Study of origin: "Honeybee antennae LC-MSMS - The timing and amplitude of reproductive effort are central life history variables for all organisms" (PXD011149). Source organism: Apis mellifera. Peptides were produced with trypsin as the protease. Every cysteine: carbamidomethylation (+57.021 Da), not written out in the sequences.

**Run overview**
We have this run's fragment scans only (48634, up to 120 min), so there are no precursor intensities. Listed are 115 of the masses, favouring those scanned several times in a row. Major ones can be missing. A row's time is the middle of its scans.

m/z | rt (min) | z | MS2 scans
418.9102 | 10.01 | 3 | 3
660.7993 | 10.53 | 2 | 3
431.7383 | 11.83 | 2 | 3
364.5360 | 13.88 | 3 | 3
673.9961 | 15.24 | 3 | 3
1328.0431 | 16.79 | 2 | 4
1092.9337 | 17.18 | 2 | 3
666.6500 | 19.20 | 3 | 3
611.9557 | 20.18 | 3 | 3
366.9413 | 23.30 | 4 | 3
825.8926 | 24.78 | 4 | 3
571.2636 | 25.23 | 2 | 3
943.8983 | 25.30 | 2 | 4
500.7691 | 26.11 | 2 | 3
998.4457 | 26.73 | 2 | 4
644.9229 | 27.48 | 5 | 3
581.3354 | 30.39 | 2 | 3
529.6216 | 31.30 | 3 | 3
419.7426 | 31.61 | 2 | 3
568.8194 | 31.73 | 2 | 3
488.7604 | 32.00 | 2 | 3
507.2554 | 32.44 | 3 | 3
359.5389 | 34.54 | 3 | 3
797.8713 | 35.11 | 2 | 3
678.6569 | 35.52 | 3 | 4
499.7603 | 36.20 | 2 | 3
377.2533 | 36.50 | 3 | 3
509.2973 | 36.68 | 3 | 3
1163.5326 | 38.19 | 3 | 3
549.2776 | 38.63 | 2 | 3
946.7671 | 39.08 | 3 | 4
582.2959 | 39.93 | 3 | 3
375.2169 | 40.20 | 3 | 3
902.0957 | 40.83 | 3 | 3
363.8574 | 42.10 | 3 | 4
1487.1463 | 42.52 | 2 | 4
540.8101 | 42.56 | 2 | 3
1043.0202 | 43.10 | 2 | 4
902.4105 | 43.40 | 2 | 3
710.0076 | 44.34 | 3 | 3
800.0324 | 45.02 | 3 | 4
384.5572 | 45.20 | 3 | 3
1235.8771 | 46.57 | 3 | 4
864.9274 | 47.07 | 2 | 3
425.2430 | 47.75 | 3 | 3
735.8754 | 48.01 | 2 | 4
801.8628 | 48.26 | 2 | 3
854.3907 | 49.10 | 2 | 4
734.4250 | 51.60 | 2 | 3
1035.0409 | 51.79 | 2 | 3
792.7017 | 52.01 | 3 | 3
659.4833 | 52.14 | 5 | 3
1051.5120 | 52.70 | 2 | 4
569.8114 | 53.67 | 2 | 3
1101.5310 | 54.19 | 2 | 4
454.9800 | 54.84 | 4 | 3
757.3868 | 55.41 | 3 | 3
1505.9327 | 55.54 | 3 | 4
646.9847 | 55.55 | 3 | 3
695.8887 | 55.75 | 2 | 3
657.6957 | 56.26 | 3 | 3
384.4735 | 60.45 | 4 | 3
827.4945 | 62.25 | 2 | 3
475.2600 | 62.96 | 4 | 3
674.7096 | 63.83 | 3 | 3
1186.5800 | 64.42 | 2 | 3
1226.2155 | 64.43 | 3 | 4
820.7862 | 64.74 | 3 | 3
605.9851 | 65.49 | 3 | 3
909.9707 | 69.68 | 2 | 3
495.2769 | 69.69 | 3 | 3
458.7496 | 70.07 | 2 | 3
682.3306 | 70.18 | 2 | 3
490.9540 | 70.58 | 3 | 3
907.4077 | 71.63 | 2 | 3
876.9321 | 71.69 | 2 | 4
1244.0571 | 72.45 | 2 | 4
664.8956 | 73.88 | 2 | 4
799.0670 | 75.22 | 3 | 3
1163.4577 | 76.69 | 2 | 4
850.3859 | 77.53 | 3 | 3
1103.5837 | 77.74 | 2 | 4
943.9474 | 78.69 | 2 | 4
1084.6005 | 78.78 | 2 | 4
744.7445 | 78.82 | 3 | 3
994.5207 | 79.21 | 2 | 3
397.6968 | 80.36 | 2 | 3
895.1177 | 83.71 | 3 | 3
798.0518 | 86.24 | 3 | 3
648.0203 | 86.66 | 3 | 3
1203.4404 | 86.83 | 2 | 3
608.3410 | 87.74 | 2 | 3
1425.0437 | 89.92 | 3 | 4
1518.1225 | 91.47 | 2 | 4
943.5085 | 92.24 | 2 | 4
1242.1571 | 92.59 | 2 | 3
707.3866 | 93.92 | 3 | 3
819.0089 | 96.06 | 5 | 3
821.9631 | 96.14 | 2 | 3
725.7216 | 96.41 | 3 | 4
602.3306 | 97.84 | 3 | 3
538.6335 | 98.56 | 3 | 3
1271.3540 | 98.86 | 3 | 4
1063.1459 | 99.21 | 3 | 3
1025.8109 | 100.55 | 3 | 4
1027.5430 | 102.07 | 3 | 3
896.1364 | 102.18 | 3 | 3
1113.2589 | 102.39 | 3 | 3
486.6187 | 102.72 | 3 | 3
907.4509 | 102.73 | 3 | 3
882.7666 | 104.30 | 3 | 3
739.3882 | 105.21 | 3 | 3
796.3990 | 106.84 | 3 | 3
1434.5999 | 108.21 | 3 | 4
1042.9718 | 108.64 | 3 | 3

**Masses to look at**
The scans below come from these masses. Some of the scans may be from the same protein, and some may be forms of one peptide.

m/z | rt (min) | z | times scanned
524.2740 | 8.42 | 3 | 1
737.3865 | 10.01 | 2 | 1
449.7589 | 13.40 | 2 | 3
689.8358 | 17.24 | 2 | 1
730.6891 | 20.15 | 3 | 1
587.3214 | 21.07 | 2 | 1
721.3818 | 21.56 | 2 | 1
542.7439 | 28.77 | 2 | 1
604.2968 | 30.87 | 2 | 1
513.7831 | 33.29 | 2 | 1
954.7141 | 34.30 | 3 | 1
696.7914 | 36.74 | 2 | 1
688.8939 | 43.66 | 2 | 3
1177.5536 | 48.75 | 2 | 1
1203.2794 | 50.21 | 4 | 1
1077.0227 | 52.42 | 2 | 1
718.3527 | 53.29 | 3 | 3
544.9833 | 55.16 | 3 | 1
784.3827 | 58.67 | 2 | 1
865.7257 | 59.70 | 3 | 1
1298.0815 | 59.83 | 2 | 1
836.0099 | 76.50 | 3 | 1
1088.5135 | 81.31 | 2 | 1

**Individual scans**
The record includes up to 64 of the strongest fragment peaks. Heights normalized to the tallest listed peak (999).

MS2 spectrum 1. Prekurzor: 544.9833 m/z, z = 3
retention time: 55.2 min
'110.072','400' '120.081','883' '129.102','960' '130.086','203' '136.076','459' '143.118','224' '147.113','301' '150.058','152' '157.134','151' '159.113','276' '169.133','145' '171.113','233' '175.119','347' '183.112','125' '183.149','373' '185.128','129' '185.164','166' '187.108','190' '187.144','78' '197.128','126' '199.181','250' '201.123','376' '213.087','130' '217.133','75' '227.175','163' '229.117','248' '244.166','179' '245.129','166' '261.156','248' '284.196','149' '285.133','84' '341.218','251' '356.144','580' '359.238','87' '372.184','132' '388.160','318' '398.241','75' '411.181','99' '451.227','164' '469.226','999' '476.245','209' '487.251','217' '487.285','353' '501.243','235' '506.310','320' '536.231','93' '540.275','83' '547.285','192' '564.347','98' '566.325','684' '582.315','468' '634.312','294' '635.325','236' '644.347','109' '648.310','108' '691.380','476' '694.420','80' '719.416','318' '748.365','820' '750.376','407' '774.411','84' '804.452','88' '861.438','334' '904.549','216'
Peak labels: -
Interpretation: no reliable match

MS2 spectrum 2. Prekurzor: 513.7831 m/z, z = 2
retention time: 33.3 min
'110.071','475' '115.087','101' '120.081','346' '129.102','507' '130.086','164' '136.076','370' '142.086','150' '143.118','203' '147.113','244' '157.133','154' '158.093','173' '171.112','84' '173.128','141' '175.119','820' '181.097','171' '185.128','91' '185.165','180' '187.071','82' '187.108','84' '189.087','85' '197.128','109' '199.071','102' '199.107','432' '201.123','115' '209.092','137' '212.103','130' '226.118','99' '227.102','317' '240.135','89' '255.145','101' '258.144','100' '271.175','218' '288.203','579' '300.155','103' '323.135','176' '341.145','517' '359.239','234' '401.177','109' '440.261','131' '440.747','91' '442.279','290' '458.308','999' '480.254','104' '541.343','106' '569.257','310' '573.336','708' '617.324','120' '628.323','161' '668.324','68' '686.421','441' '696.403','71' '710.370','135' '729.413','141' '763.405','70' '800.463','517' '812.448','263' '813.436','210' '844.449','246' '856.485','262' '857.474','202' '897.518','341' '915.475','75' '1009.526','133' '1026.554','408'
Peak labels: 175.119 y1; 288.203 y2; 359.239 y3; 458.308 y4; 897.518 y8; 569.257 b5; 668.324 b6; 158.093 y1-NH3; 271.175 y2-NH3; 440.747 y8-NH3^2; 1026.554 prec
Interpretation: ELDPNVALR (98%)

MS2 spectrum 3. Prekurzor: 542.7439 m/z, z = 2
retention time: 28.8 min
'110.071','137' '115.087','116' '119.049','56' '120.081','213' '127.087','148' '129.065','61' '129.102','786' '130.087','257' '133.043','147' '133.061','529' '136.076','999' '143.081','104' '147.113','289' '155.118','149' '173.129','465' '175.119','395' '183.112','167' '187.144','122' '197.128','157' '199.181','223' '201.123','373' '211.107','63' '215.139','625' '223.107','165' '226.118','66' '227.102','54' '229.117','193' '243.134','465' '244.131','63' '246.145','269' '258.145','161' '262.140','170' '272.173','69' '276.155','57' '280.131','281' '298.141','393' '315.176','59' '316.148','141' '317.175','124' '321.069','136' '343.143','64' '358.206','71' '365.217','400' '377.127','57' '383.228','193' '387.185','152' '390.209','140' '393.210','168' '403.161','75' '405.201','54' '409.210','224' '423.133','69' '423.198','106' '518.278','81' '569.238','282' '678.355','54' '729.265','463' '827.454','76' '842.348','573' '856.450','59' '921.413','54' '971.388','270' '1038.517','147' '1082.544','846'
Peak labels: 147.113 y1; 262.140 y2; 409.210 y3; 569.238 y4; 729.265 y5; 842.348 y6; 971.388 y7; 243.134 b2; 129.102 y1-H2O; 130.087 y1-NH3; 244.131 y2-H2O; 215.139 a2; 403.161 int EIC; 423.133 int CFD; 120.081 imm(F); 133.043 imm(C(cam))
Interpretation: IEICCFDK (99%)

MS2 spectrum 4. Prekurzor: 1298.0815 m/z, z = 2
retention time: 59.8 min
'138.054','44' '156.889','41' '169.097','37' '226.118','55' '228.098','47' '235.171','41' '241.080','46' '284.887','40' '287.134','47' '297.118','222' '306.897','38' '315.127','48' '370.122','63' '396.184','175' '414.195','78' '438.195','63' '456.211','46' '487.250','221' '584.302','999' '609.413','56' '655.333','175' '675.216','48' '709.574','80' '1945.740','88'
Peak labels: 487.250 y4; 584.302 y5; 655.333 y6; 228.098 b2; 315.127 b3; 414.195 b4; 297.118 b3-H2O; 396.184 b4-H2O; 287.134 a3; 169.097 int AP; 226.118 int PQ; 438.195 int PPQD
Interpretation: [+42.0106]-ANSVAPDSWEQQADNGDIAPPQDK (90%)

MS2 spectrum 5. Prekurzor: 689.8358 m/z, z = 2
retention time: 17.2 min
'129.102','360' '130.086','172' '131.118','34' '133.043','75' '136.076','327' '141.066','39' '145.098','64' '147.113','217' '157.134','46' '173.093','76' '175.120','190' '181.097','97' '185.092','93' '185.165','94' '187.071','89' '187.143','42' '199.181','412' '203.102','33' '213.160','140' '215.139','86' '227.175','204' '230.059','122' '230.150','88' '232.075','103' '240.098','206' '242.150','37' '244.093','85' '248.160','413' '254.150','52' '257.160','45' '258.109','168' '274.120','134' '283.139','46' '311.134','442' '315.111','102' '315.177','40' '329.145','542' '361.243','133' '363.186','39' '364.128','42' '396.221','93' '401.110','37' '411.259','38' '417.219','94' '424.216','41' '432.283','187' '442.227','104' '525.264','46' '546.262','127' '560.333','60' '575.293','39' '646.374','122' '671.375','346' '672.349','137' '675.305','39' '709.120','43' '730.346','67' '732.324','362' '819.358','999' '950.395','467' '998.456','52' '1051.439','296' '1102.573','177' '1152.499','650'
Peak labels: 175.120 y1; 417.219 y3; 546.262 y4; 675.305 y5; 732.324 y6; 819.358 y7; 950.395 y8; 1051.439 y9; 1152.499 y10; 227.175 b2; 411.259 b4-H2O; 199.181 a2
Interpretation: LLTTMSGEENQR (99%)

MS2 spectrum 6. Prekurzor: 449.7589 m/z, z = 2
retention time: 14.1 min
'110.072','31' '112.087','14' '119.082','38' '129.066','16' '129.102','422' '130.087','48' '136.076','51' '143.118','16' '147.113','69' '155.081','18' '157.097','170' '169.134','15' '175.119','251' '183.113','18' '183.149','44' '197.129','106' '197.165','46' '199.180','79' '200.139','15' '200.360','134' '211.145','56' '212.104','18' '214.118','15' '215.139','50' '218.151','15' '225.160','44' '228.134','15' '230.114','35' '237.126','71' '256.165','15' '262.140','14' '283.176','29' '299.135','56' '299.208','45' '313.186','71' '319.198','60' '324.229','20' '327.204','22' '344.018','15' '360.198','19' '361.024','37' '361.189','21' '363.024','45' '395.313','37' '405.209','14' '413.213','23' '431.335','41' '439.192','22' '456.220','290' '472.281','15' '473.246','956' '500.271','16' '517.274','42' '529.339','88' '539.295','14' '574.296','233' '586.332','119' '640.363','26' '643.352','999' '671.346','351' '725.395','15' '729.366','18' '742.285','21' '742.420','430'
Peak labels: -
Interpretation: no peptide assigned

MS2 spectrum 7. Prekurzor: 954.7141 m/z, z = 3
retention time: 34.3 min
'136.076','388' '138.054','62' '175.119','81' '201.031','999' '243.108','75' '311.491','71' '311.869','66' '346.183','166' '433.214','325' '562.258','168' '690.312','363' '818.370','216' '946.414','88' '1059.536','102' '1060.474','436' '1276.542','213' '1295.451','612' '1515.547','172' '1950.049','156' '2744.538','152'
Peak labels: 175.119 y1; 346.183 y4; 433.214 y5; 562.258 y6; 690.312 y7; 818.370 y8; 1060.474 y11; 1276.542 y13; 1295.451 b10; 1515.547 b12; 243.108 int QN; 136.076 imm(Y)
Interpretation: [+42.0106]-MQNYGHEDYDYGATDGGQQQESGGGR (90%)

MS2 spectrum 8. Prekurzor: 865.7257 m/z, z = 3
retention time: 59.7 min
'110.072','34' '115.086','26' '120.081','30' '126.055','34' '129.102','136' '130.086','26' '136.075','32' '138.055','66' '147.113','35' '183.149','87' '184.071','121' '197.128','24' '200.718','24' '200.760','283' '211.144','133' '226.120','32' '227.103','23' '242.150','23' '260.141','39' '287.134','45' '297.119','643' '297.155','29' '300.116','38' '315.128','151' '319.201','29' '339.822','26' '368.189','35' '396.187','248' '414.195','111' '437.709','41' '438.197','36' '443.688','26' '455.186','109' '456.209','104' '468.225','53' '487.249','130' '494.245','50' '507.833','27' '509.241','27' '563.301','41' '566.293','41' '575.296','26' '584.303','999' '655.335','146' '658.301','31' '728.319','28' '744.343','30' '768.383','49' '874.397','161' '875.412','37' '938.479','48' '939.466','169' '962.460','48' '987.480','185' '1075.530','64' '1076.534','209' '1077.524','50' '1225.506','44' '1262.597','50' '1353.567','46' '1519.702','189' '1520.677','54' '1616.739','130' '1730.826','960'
Same neutral mass as scan 4, at another charge and at about the same time. Recurring here: that scan's b3, b4, y4, y5 and y6.
Peak labels: 147.113 y1; 487.249 y4; 584.303 y5; 655.335 y6; 315.128 b3; 414.195 b4; 129.102 y1-H2O; 130.086 y1-NH3; 566.293 y5-H2O; 297.119 b3-H2O; 396.187 b4-H2O; 287.134 a3; 300.116 int PDS; 438.197 int PPQD
Interpretation: [+42.0106]-ANSVAPDSWEQQADNGDIAPPQDK (90%)

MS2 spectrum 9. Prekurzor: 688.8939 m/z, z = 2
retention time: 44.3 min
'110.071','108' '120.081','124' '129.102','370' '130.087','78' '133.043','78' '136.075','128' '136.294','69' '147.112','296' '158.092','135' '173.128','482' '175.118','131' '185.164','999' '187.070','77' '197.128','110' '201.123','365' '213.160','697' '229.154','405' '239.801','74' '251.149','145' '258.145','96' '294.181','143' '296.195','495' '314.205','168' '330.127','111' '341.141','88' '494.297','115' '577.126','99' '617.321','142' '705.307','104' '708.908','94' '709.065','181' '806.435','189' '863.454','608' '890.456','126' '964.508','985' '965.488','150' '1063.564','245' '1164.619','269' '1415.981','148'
Peak labels: 147.112 y1; 294.181 y2; 494.297 y4; 806.435 y7; 863.454 y8; 964.508 y9; 1063.564 y10; 1164.619 y11; 213.160 b2; 314.205 b3; 129.102 y1-H2O; 130.087 y1-NH3; 296.195 b3-H2O; 185.164 a2; 173.128 int VT-CO; 201.123 int VT; 258.145 int VTG; 120.081 imm(F)
Interpretation: IVTVTGPTNSIFK (99%)

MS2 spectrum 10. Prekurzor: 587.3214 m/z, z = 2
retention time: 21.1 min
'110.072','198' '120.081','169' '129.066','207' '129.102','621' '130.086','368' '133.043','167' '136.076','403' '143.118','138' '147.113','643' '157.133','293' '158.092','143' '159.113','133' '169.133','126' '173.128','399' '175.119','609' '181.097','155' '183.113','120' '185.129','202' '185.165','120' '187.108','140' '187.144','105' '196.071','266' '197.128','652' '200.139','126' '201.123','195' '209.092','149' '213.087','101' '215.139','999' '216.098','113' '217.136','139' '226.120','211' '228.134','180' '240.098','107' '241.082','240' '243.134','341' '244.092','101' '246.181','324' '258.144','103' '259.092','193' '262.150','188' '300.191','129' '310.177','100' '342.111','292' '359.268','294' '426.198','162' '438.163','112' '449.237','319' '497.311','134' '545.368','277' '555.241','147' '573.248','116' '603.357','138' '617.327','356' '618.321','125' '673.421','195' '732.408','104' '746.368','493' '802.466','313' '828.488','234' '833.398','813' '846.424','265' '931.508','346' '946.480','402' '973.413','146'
Peak labels: 147.113 y1; 246.181 y2; 359.268 y3; 545.368 y5; 673.421 y6; 802.466 y7; 931.508 y8; 243.134 b2; 129.102 y1-H2O; 130.086 y1-NH3; 215.139 a2; 300.191 int SVI
Interpretation: ELEEQSVIVK (99%)

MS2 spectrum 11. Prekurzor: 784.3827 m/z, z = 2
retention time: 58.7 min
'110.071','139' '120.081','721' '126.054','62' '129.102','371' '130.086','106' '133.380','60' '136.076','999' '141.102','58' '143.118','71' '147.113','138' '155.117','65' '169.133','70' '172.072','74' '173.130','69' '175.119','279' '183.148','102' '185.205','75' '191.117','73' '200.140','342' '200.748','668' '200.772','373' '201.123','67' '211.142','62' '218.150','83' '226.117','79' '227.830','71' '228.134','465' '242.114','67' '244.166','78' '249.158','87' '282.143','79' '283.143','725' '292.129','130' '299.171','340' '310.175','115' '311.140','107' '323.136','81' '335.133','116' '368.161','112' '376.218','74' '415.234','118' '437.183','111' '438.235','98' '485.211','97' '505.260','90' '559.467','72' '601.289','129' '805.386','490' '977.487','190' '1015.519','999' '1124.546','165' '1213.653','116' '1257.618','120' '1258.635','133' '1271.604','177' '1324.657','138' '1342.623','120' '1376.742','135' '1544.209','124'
Peak labels: 147.113 y1; 310.175 y2; 438.235 y3; 601.289 y4; 805.386 y6; 1015.519 y8; 1257.618 y11; 311.140 b2; 368.161 b3; 129.102 y1-H2O; 130.086 y1-NH3; 283.143 a2; 172.072 int GN; 183.148 int PI-CO; 211.142 int PI; 292.129 int YQ; 335.133 int YGN; 415.234 int PIGF; 120.081 imm(F); 136.076 imm(Y)
Interpretation: FYGNAPIGFYQYK (99%)

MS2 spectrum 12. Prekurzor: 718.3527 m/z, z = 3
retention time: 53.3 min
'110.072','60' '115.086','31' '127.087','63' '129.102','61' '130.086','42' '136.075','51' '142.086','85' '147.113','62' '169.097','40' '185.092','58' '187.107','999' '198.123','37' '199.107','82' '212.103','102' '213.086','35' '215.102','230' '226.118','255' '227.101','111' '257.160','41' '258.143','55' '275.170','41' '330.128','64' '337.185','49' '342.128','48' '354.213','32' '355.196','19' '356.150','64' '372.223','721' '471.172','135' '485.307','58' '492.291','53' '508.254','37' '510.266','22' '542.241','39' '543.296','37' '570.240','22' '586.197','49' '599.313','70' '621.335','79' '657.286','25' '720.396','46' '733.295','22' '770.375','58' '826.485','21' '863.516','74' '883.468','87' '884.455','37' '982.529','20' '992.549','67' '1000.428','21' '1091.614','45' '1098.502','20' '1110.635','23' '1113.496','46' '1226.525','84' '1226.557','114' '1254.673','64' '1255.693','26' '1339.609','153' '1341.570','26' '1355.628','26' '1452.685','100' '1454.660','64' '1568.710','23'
Peak labels: 147.113 y1; 275.170 y2; 372.223 y3; 485.307 y4; 863.516 y7; 992.549 y8; 1091.614 y9; 1254.673 y10; 215.102 b2; 330.128 b3; 129.102 y1-H2O; 130.086 y1-NH3; 257.160 y2-H2O; 258.143 y2-NH3; 354.213 y3-H2O; 355.196 y3-NH3; 187.107 a2; 185.092 int DP-CO; 198.123 int PQ-CO; 199.107 int PE-CO; 213.086 int DP; 226.118 int PQ; 227.101 int PE; 342.128 int DPE; 471.172 int DPEE; 492.291 int HQLI; 570.240 int PEEDV; 110.072 imm(H); 136.075 imm(Y)
Interpretation: DVDPEEDVYVEHQLIPQK (99%)

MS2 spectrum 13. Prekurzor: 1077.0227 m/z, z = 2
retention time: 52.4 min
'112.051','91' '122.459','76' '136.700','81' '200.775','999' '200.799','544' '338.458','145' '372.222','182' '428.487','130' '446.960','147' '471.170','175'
Peak labels: 372.222 y3
Interpretation: DVDPEEDVYVEHQLIPQK (60%)

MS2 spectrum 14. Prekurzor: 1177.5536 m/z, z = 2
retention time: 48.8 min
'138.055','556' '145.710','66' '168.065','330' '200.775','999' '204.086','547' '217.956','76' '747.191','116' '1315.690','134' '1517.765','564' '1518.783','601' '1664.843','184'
Peak labels: 1517.765 y14; 1664.843 y15
Interpretation: CEDERFELDGVIETNASTIR (60%)

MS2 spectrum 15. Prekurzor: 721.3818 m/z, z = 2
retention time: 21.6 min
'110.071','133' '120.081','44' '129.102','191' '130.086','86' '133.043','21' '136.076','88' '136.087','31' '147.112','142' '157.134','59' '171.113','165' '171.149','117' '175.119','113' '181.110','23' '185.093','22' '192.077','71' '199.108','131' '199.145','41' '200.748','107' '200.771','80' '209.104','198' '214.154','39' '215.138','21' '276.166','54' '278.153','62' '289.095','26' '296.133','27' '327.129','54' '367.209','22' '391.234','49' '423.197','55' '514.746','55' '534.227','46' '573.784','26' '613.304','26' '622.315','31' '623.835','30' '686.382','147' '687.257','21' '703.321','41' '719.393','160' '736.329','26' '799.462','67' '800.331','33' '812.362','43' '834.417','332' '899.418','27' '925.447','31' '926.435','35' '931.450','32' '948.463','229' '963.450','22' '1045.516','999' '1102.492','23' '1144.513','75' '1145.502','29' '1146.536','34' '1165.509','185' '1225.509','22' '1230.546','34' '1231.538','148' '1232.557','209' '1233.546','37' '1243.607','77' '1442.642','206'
Peak labels: 147.112 y1; 719.393 y7; 834.417 y8; 948.463 y9; 1045.516 y10; 573.784 y11^2; 1243.607 y12; 622.315 y12^2; 199.145 b2; 129.102 y1-H2O; 130.086 y1-NH3; 514.746 y10-NH3^2; 613.304 y12-H2O^2; 171.149 a2; 171.113 int PT-CO; 199.108 int PT; 327.129 int PNN[+0.9840]
Interpretation: VVPTPNN[+0.9840]GSSELVK (98%)

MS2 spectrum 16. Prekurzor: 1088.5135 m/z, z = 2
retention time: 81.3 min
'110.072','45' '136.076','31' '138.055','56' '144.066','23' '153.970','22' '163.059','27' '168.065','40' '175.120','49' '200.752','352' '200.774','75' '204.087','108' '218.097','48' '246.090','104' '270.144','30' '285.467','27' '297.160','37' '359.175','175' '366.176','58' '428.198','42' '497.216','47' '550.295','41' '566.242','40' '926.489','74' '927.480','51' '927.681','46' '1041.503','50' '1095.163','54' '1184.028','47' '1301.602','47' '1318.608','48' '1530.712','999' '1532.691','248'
Peak labels: 175.120 y1; 926.489 y8; 1041.503 y9; 1318.608 y11; 1530.712 y13; 246.090 b2; 359.175 b3; 1301.602 y11-NH3; 428.198 b4-H2O; 218.097 a2; 136.076 imm(Y)
Interpretation: NMLSSIPDNYDSTYLSLSR (90%)

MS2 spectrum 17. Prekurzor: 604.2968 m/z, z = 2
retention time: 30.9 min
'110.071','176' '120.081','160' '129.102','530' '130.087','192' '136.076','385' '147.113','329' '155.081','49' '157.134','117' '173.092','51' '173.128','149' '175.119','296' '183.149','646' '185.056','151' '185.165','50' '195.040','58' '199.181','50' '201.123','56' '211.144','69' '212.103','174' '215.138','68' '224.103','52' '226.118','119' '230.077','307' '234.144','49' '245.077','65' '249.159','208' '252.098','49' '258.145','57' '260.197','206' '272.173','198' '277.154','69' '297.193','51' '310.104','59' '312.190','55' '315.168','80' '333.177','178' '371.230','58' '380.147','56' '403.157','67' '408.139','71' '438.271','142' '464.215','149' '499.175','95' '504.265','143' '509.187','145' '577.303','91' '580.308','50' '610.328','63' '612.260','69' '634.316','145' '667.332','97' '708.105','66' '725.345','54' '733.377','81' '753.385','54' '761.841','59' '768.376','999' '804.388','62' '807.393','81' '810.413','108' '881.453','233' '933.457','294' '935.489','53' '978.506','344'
Peak labels: 147.113 y1; 260.197 y2; 504.265 y4; 667.332 y5; 768.376 y6; 881.453 y7; 978.506 y8; 230.077 b2; 129.102 y1-H2O; 130.087 y1-NH3; 371.230 y3-H2O; 310.104 b3-NH3; 312.190 int PIT; 380.147 int TYD; 408.139 int YDE; 509.187 int TYDE; 136.076 imm(Y)
Interpretation: DNPITYDELK (99%)

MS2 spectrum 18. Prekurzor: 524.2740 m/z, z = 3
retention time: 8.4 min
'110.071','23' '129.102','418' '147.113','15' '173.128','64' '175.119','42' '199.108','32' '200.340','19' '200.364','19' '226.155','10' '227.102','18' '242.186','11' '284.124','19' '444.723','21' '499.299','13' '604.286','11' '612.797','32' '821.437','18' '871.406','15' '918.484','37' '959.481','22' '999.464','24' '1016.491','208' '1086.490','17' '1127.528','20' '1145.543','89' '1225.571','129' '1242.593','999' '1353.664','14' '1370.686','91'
Peak labels: -
Interpretation: unassigned

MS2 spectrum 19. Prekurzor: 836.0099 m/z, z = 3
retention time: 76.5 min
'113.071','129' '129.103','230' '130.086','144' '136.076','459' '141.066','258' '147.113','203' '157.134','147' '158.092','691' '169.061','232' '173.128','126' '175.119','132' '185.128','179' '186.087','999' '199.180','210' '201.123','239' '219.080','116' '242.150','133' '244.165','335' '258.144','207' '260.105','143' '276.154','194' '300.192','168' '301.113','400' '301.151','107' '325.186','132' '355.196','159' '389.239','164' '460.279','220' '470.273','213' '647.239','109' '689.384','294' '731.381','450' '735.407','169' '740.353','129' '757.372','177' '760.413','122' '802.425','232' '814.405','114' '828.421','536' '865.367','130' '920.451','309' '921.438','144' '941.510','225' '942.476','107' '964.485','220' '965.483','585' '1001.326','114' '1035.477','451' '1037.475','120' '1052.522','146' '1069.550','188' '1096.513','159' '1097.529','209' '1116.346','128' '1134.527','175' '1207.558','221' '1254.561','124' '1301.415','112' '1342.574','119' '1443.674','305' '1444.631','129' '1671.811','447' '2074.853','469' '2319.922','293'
Peak labels: 147.113 y1; 276.154 y2; 389.239 y3; 460.279 y4; 689.384 y6; 760.413 y7; 920.451 y8; 1035.477 y9; 1134.527 y10; 1342.574 y12; 865.367 y15^2; 2074.853 y18; 186.087 b2; 301.113 b3; 1301.415 b11; 129.103 y1-H2O; 130.086 y1-NH3; 258.144 y2-H2O; 169.061 b2-NH3; 158.092 a2; 301.151 int ATQ
Interpretation: NADMSEEMQQDAVDCATQALEK plus a sodium ion in place of a proton (+21.982 Da), site not determined (90%)

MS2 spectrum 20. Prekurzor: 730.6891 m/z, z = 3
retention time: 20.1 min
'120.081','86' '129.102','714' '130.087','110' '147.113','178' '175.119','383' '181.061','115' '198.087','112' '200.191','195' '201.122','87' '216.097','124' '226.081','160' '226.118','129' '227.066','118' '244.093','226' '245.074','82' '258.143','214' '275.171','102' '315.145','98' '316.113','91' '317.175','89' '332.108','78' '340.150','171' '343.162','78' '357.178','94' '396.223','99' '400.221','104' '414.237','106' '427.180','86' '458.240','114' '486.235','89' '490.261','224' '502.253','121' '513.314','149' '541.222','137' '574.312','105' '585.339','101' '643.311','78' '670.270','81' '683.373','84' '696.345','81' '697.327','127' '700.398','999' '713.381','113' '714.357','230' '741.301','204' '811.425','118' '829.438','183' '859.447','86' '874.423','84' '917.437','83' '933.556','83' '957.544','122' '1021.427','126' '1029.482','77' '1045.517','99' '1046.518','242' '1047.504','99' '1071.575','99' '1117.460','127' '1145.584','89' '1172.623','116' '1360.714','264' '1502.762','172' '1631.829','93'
Peak labels: 147.113 y1; 275.171 y2; 490.261 y4; 700.398 y6; 829.438 y7; 957.544 y8; 1071.575 y9; 1172.623 y10; 1360.714 y12; 1502.762 y14; 1631.829 y15; 917.437 y17^2; 244.093 b2; 357.178 b3; 129.102 y1-H2O; 130.087 y1-NH3; 258.143 y2-NH3; 585.339 y5-H2O; 683.373 y6-NH3; 811.425 y7-H2O; 226.081 b2-H2O; 227.066 b2-NH3; 340.150 b3-NH3; 427.180 b4-NH3; 541.222 b5-H2O; 670.270 b6-H2O; 741.301 b7-H2O; 216.097 a2; 201.122 int LS; 245.074 int DE; 316.113 int DEA; 332.108 int SDE
Interpretation: QDLSDEAASTTNKEPLSQQK (99%)

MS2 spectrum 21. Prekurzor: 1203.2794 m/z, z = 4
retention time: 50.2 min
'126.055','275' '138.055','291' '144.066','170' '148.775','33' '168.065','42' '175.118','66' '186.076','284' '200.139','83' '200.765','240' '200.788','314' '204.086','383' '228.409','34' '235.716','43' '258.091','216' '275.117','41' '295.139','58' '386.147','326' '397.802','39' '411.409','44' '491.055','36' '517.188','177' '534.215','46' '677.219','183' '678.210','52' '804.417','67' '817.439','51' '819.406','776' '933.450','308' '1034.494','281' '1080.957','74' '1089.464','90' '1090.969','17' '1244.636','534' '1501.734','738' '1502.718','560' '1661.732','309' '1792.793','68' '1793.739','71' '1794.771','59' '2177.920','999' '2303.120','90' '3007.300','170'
Peak labels: -
Interpretation: unassigned

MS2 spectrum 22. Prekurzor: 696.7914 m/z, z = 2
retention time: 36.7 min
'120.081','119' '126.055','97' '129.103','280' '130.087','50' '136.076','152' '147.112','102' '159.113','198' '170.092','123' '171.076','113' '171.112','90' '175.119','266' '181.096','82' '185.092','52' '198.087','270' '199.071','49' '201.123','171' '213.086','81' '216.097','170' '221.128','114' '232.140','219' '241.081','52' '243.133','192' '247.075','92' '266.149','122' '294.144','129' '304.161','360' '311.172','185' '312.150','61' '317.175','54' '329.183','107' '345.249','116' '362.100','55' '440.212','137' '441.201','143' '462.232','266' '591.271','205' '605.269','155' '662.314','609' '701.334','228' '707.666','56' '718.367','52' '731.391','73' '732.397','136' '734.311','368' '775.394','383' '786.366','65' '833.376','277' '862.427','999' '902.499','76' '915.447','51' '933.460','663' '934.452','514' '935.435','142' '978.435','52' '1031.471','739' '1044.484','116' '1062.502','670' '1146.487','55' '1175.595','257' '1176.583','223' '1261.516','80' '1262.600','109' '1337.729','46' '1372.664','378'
Peak labels: 175.119 y1; 304.161 y2; 605.269 y4; 734.311 y5; 833.376 y6; 1031.471 y8; 1146.487 y9; 1261.516 y10; 247.075 b2; 362.100 b3
Interpretation: MDDPTVEWDER (99%)
Another precursor seems to contribute: QSLEASLAETEGR/2 at m/z 695.84, with 216.097 b2; 232.140 y2; 329.183 b3; 462.232 y4; 591.271 y5; 775.394 y7; 862.427 y8; 933.460 y9; 1062.502 y10

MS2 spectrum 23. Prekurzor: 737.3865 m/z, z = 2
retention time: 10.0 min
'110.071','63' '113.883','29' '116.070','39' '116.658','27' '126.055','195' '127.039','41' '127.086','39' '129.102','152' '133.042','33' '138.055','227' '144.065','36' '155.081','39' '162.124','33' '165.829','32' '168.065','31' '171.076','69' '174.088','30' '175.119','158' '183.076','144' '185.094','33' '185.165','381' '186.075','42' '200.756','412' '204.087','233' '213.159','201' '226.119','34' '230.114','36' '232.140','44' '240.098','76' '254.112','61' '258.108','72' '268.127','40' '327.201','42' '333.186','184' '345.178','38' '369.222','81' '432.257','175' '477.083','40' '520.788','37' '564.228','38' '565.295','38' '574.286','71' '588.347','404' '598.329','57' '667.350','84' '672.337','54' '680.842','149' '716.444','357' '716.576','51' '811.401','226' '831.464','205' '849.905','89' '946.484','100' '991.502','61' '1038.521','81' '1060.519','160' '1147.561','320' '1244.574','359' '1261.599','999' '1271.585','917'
Peak labels: 175.119 y1; 232.140 y2; 333.186 y3; 432.257 y4; 588.347 y6; 716.444 y7; 831.464 y8; 946.484 y9; 1060.519 y10; 1147.561 y11; 574.286 y11^2; 1261.599 y12; 680.842 y13^2; 213.159 b2; 327.201 b3; 1244.574 y12-NH3; 672.337 y13-NH3^2; 185.165 a2
Interpretation: IVNSNDDKGVVTGR (99%)

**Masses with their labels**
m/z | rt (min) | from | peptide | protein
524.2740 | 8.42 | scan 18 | not assigned | -
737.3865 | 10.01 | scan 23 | IVNSNDDKGVVTGR | protein-glutamine gamma-glutamyltransferase (A0A7M7L9D1)
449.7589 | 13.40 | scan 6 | not assigned | -
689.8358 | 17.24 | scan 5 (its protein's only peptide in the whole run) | LLTTMSGEENQR | Protein YIPF5 (A0A7M7GVX5) (rests on one peptide)
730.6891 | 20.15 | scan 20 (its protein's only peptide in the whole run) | QDLSDEAASTTNKEPLSQQK | Ubiquitin domain-containing protein UBFD1 (A0A7M7TG25) (rests on one peptide)
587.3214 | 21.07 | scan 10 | ELEEQSVIVK | Manganese-transporting ATPase 13A1 (A0A7M7R6G3)
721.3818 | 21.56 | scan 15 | VVPTPNN[+0.9840]GSSELVK | Manganese-transporting ATPase 13A1 (A0A7M7R6G3)
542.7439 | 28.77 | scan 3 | IEICCFDK | Manganese-transporting ATPase 13A1 (A0A7M7R6G3)
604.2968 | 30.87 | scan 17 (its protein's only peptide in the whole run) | DNPITYDELK | Fatty acyl-CoA reductase (D9MX52) (rests on one peptide)
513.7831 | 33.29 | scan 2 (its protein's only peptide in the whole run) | ELDPNVALR | Retinol dehydrogenase 11 (A0A7M7R6Y5) (rests on one peptide)
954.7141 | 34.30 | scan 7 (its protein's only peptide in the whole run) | [+42.0106]-MQNYGHEDYDYGATDGGQQQESGGGR | Major facilitator superfamily domain-containing protein 6 isoform X1 (A0A7M7GQB5) (rests on one peptide)
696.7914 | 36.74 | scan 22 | MDDPTVEWDER | Eukaryotic peptide chain release factor GTP-binding subunit ERF3A (A0A7M7R765)
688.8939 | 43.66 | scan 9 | IVTVTGPTNSIFK | Poly(RC)-binding protein 4 isoform X1 (A0A7M7IIY9)
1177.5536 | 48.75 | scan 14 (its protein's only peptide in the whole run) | CEDERFELDGVIETNASTIR (uncertain) | Paired amphipathic helix protein Sin3a (A0A7M7GU21), if the peptide is right (rests on one peptide)
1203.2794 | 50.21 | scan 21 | not assigned | -
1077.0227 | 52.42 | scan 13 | DVDPEEDVYVEHQLIPQK (uncertain) | protein-glutamine gamma-glutamyltransferase (A0A7M7L9D1), if the peptide is right
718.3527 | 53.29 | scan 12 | DVDPEEDVYVEHQLIPQK | protein-glutamine gamma-glutamyltransferase (A0A7M7L9D1)
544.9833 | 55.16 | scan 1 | not assigned | -
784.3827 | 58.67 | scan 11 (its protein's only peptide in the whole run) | FYGNAPIGFYQYK | Large ribosomal subunit protein mL46 (A0A7M7RA01) (rests on one peptide)
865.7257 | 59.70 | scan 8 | [+42.0106]-ANSVAPDSWEQQADNGDIAPPQDK | Eukaryotic peptide chain release factor GTP-binding subunit ERF3A (A0A7M7R765)
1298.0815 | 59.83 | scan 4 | [+42.0106]-ANSVAPDSWEQQADNGDIAPPQDK | Eukaryotic peptide chain release factor GTP-binding subunit ERF3A (A0A7M7R765)
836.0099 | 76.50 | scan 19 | NADMSEEMQQDAVDCATQALEK and a sodium ion in place of a proton (+21.982 Da), position not fixed by the fragments | Dynein light chain (A0A7M7GJ51)
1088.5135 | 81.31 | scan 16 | NMLSSIPDNYDSTYLSLSR | Manganese-transporting ATPase 13A1 (A0A7M7R6G3)

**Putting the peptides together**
- Scans 3, 10, 15 and 16: 4 peptides of Manganese-transporting ATPase 13A1 (412741, A0A7M7R6G3). These scans cover residues 101-114, 479-486, 613-631 and 883-892 of its 1164 residues.
- Scans 4, 8 and 22: 2 peptides of Eukaryotic peptide chain release factor GTP-binding subunit ERF3A (LOC413943, A0A7M7R765). These scans cover residues 2-25 and 322-332 of its 598 residues.
- Scans 12 and 23: 2 peptides of protein-glutamine gamma-glutamyltransferase (LOC409425, A0A7M7L9D1). These scans cover residues 234-247 and 665-682 of its 713 residues. Scan 13 may belong here too.